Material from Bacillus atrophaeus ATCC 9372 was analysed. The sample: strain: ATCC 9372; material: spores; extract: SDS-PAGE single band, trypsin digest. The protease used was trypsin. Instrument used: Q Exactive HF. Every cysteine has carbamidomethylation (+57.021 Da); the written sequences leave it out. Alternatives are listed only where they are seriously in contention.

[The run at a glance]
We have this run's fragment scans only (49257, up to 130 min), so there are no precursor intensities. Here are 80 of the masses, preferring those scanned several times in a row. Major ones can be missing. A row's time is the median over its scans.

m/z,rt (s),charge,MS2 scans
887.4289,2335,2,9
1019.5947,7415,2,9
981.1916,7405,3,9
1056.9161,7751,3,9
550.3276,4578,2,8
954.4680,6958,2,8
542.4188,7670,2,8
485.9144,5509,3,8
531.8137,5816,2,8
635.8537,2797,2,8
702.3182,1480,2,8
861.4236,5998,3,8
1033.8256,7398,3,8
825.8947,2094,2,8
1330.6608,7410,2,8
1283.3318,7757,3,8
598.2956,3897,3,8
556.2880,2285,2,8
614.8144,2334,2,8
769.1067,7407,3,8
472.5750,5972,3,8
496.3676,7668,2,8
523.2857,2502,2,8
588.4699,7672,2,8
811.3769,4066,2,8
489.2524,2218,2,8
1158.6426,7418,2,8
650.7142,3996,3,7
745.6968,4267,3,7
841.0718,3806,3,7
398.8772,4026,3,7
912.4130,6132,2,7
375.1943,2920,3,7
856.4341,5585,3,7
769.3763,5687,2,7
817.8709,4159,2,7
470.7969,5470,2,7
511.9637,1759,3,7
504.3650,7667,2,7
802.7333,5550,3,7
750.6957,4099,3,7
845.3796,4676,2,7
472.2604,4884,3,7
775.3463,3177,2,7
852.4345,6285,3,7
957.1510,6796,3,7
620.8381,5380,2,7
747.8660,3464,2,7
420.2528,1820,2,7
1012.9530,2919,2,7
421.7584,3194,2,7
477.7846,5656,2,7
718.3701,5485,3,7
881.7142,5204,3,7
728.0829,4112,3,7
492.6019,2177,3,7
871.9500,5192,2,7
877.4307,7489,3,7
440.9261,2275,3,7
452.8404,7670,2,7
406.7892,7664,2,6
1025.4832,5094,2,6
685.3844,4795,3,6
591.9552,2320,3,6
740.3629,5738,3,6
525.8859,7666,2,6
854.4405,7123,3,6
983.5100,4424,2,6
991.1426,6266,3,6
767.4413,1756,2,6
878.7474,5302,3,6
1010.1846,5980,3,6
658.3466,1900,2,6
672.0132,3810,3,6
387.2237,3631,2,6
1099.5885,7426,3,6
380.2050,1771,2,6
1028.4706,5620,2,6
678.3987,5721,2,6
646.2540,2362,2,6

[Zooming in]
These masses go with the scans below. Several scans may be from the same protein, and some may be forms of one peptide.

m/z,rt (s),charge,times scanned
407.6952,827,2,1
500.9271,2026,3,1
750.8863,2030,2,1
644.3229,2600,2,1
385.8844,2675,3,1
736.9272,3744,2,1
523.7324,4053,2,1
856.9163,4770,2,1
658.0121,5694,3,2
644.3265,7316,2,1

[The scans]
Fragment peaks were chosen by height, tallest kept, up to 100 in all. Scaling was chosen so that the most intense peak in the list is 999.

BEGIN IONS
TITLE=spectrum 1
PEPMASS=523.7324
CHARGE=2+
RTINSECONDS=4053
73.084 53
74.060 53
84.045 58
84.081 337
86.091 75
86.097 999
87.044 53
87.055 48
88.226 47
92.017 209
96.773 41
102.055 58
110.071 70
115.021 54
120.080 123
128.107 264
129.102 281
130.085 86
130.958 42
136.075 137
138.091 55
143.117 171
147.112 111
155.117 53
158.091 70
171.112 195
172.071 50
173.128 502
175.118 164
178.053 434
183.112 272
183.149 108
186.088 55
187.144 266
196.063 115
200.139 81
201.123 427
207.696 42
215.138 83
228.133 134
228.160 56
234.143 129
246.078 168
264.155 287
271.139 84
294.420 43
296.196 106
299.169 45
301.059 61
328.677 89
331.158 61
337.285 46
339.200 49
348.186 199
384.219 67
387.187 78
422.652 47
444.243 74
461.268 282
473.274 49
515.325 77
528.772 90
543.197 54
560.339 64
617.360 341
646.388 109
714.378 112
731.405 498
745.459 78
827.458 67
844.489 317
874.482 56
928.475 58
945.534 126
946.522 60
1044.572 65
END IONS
Sequence: none found
A peptide near this m/z would explain some peaks: VTLNGVLNSK (2+, m/z 522.81): 147.112 -> y_1 | 201.123 -> b_2 | 234.143 -> y_2 | 348.186 -> y_3 | 560.339 -> y_5 | 617.360 -> y_6 | 731.405 -> y_7 | 844.489 -> y_8 | 945.534 -> y_9

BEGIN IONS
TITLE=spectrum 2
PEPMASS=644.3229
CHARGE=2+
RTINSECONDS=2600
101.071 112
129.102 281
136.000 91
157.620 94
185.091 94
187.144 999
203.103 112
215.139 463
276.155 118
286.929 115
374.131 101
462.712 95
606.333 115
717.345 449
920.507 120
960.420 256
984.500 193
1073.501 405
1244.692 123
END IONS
Sequence: TIIDQPQTDEK
ID confidence: 90%
From: Gluconate kinase (BATR1942_18015, A0ABN3ZFA5)
Assignments: 101.071 -> Q immonium | 129.102 -> y_1-18 | 187.144 -> a_2 | 215.139 -> b_2 | 276.155 -> y_2 | 717.345 -> y_6 | 960.420 -> y_8 | 1073.501 -> y_9

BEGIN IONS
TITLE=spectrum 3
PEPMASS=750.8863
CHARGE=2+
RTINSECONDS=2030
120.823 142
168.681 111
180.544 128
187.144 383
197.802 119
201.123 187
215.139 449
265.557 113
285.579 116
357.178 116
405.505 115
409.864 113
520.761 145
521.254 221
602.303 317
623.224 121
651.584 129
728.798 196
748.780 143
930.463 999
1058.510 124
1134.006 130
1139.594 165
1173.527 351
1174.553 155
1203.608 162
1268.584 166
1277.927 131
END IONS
Compared with scan 2, the neutral mass is about 213.13 Da heavier. The peaks in common include that scan's b_2. Moved by the same mass: that scan's y_6 to 930.463 (y_8 here), y_8 to 1173.527 (y_10 here).
Sequence: TIIDQPQTDEKGR
ID confidence: 90%
From: Gluconate kinase (BATR1942_18015, A0ABN3ZFA5)
Assignments: 187.144 -> a_2 | 215.139 -> b_2 | 357.178 -> int(IDQ) | 520.761 -> y_9-18^2 | 521.254 -> y_9-17^2 | 930.463 -> y_8 | 1058.510 -> y_9 | 1173.527 -> y_10

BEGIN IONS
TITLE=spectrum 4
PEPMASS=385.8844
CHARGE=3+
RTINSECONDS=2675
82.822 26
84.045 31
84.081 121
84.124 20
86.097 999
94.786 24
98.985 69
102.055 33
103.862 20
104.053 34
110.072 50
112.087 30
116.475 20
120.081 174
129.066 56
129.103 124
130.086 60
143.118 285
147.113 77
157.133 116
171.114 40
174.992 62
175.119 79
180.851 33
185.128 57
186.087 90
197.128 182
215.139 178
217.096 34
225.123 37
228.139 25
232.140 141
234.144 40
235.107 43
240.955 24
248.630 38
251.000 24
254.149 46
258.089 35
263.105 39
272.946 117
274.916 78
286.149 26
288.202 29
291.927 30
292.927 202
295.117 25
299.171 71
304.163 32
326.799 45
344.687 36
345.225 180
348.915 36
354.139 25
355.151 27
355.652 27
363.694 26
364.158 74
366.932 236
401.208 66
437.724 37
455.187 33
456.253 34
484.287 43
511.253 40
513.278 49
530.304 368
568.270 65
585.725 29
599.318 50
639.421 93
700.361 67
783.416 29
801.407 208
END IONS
Sequence: IAGITTDHLSK
ID confidence: 99%
From: Gluconate kinase (BATR1942_18015, A0ABN3ZFA5)
Assignments: 84.081 -> K-17 immonium | 86.097 -> L/I immonium | 110.072 -> H immonium | 129.103 -> y_1-18 | 130.086 -> y_1-17 | 147.113 -> y_1 | 157.133 -> a_2 | 185.128 -> b_2 | 234.144 -> y_2 | 354.139 -> int(TDH) | 401.208 -> y_7^2 | 455.187 -> int(TTDH) | 484.287 -> y_4 | 599.318 -> y_5 | 700.361 -> y_6 | 801.407 -> y_7

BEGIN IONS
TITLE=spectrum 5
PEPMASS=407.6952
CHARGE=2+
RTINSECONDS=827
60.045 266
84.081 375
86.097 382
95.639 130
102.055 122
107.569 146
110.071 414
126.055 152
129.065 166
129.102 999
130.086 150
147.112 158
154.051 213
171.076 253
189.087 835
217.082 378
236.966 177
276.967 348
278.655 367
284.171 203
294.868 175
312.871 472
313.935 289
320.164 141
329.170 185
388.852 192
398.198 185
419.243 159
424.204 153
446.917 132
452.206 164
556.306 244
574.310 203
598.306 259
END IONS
Sequence: SEGWAHK
ID confidence: 90%
From: Gluconate kinase (BATR1942_18015, A0ABN3ZFA5)
Assignments: 60.045 -> a_1 | 84.081 -> K-17 immonium | 102.055 -> E immonium | 110.071 -> H immonium | 129.102 -> y_1-18 | 130.086 -> y_1-17 | 147.112 -> y_1 | 189.087 -> a_2 | 217.082 -> b_2 | 284.171 -> y_2 | 452.206 -> int(GWAH) | 598.306 -> y_5

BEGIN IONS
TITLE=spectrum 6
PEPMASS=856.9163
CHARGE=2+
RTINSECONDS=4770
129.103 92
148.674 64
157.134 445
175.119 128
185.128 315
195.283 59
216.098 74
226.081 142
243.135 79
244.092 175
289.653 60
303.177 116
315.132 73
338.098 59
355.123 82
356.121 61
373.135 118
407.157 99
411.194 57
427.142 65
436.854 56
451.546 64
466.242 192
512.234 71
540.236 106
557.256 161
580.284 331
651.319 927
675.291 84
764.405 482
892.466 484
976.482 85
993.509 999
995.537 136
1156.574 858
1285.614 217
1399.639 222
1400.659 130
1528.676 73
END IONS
Sequence: ALENEYTQIANYQR
ID confidence: 99%
From: Gluconate kinase (BATR1942_18015, A0ABN3ZFA5)
Assignments: 157.134 -> a_2 | 175.119 -> y_1 | 185.128 -> b_2 | 216.098 -> int(EN-28) | 226.081 -> int(EN-18) | 243.135 -> int(LE) | 244.092 -> int(EN) | 303.177 -> y_2 | 355.123 -> int(ENE-18) | 373.135 -> int(ENE) | 407.157 -> int(NEY) | 466.242 -> y_3 | 540.236 -> b_5-17 | 557.256 -> b_5 | 580.284 -> y_4 | 651.319 -> y_5 | 764.405 -> y_6 | 892.466 -> y_7 | 976.482 -> y_8-17 | 993.509 -> y_8 | 1156.574 -> y_9 | 1285.614 -> y_10

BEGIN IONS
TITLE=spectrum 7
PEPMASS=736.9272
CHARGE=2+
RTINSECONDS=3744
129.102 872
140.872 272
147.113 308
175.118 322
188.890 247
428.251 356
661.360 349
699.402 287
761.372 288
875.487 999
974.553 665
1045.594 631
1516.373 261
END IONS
Sequence: KGEIAVTIGTSGAIR
ID confidence: 90%
From: Gluconate kinase (BATR1942_18015, A0ABN3ZFA5)
Assignments: 175.118 -> y_1 | 428.251 -> b_4 | 661.360 -> y_7 | 699.402 -> b_7 | 875.487 -> y_9 | 974.553 -> y_10 | 1045.594 -> y_11

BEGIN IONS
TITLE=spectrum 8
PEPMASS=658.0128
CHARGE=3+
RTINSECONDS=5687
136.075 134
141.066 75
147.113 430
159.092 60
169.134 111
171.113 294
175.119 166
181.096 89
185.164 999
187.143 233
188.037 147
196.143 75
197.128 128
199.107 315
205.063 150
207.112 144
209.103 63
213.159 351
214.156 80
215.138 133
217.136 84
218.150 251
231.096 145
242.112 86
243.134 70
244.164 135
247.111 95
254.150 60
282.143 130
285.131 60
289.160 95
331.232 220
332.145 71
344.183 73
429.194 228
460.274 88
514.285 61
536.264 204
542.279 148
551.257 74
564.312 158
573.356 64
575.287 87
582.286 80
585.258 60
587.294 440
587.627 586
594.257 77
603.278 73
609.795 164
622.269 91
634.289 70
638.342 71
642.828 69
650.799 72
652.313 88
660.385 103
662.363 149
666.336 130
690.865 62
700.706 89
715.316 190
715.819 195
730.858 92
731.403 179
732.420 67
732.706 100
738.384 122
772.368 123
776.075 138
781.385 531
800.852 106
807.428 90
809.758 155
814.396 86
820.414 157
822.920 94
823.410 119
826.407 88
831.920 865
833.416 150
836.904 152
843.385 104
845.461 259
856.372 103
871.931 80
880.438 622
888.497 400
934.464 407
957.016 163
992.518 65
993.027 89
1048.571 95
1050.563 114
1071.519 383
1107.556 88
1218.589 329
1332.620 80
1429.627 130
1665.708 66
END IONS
Sequence: LVPTTEIFHNCSLELAK
ID confidence: 99%
From: Gluconate kinase (BATR1942_18015, A0ABN3ZFA5)
Assignments: 147.113 -> y_1 | 169.134 -> int(VP-28) | 171.113 -> int(PT-28) | 181.096 -> int(PT-18) | 185.164 -> a_2 | 197.128 -> int(VP) | 199.107 -> int(PT) | 213.159 -> b_2 | 215.138 -> int(EI-28) | 218.150 -> y_2 | 231.096 -> int(TE) | 243.134 -> int(EI) | 285.131 -> int(FH) | 331.232 -> y_3 | 332.145 -> int(TTE) | 429.194 -> int(PTTE) | 460.274 -> y_4 | 536.264 -> y_9^2 | 542.279 -> int(PTTEI) | 573.356 -> y_5 | 587.294 -> y_15^3 | 587.627 -> y_15^3 iso1 | 609.795 -> y_10^2 | 660.385 -> y_6 | 666.336 -> y_11^2 | 730.858 -> y_12^2 | 772.368 -> y_13-18^2 | 781.385 -> y_13^2 | 820.414 -> y_7 | 822.920 -> y_14-18^2 | 823.410 -> y_14-17^2 | 831.920 -> y_14^2 | 871.931 -> y_15-17^2 | 880.438 -> y_15^2 | 934.464 -> y_8 | 1071.519 -> y_9 | 1218.589 -> y_10

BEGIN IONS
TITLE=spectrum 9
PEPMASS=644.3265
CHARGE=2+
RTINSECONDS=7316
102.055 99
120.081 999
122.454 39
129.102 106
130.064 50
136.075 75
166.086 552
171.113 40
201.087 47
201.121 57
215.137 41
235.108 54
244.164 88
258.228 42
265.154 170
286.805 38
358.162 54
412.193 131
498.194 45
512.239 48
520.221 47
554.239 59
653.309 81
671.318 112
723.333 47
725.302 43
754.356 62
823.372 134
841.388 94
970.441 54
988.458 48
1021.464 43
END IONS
Sequence: TIIDQPQTDEK
ID confidence: 60%
From: Gluconate kinase (BATR1942_18015, A0ABN3ZFA5), if the peptide is right
Assignments: 102.055 -> E immonium | 129.102 -> y_1-18 | 215.137 -> b_2

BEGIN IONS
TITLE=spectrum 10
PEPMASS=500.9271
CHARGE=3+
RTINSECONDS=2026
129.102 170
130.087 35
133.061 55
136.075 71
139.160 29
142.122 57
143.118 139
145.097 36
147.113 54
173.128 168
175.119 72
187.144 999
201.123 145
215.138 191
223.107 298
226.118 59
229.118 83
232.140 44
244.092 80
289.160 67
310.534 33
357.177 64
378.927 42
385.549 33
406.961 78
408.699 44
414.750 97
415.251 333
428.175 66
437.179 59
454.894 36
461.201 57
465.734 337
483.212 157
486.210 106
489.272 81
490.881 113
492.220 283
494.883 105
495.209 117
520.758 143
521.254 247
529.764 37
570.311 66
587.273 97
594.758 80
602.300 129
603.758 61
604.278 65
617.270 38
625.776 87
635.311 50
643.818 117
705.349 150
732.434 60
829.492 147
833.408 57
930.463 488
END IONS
Compared with scan 2, this peptide measures about 213.13 Da heavier. The peaks in common include that scan's b_2. Shifted by that mass: scan 2's y_2 to 489.272 (y_4 here), y_6 to 930.463 (y_8 here).
Sequence: TIIDQPQTDEKGR
ID confidence: 99%
From: Gluconate kinase (BATR1942_18015, A0ABN3ZFA5)
Assignments: 175.119 -> y_1 | 187.144 -> a_2 | 201.123 -> int(ID-28) | 215.138 -> b_2 | 226.118 -> int(QP) | 229.118 -> int(ID) | 232.140 -> y_2 | 244.092 -> int(DQ) | 357.177 -> int(IDQ) | 408.699 -> y_7-17^2 | 465.734 -> y_8^2 | 489.272 -> y_4 | 520.758 -> y_9-18^2 | 521.254 -> y_9-17^2 | 529.764 -> y_9^2 | 587.273 -> y_10^2 | 635.311 -> b_11^2 | 643.818 -> y_11^2 | 705.349 -> y_6 | 833.408 -> y_7 | 930.463 -> y_8

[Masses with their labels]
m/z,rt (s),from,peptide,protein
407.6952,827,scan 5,SEGWAHK,Gluconate kinase (A0ABN3ZFA5)
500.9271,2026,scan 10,TIIDQPQTDEKGR,Gluconate kinase (A0ABN3ZFA5)
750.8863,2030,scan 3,TIIDQPQTDEKGR,Gluconate kinase (A0ABN3ZFA5)
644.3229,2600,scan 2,TIIDQPQTDEK,Gluconate kinase (A0ABN3ZFA5)
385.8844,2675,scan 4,IAGITTDHLSK,Gluconate kinase (A0ABN3ZFA5)
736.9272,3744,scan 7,KGEIAVTIGTSGAIR,Gluconate kinase (A0ABN3ZFA5)
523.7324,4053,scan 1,not assigned,-
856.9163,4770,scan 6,ALENEYTQIANYQR,Gluconate kinase (A0ABN3ZFA5)
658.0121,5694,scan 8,LVPTTEIFHNCSLELAK,Gluconate kinase (A0ABN3ZFA5)
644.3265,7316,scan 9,TIIDQPQTDEK (uncertain),"Gluconate kinase (A0ABN3ZFA5), if the peptide is right"

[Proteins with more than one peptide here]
- Scans 2, 3, 4, 5, 6, 7, 8 and 10: 7 peptides of Gluconate kinase (BATR1942_18015, A0ABN3ZFA5). These scans cover residues 104-110, 196-223, 252-279 and 494-507 of its 513 residues. Scan 9 may belong here too.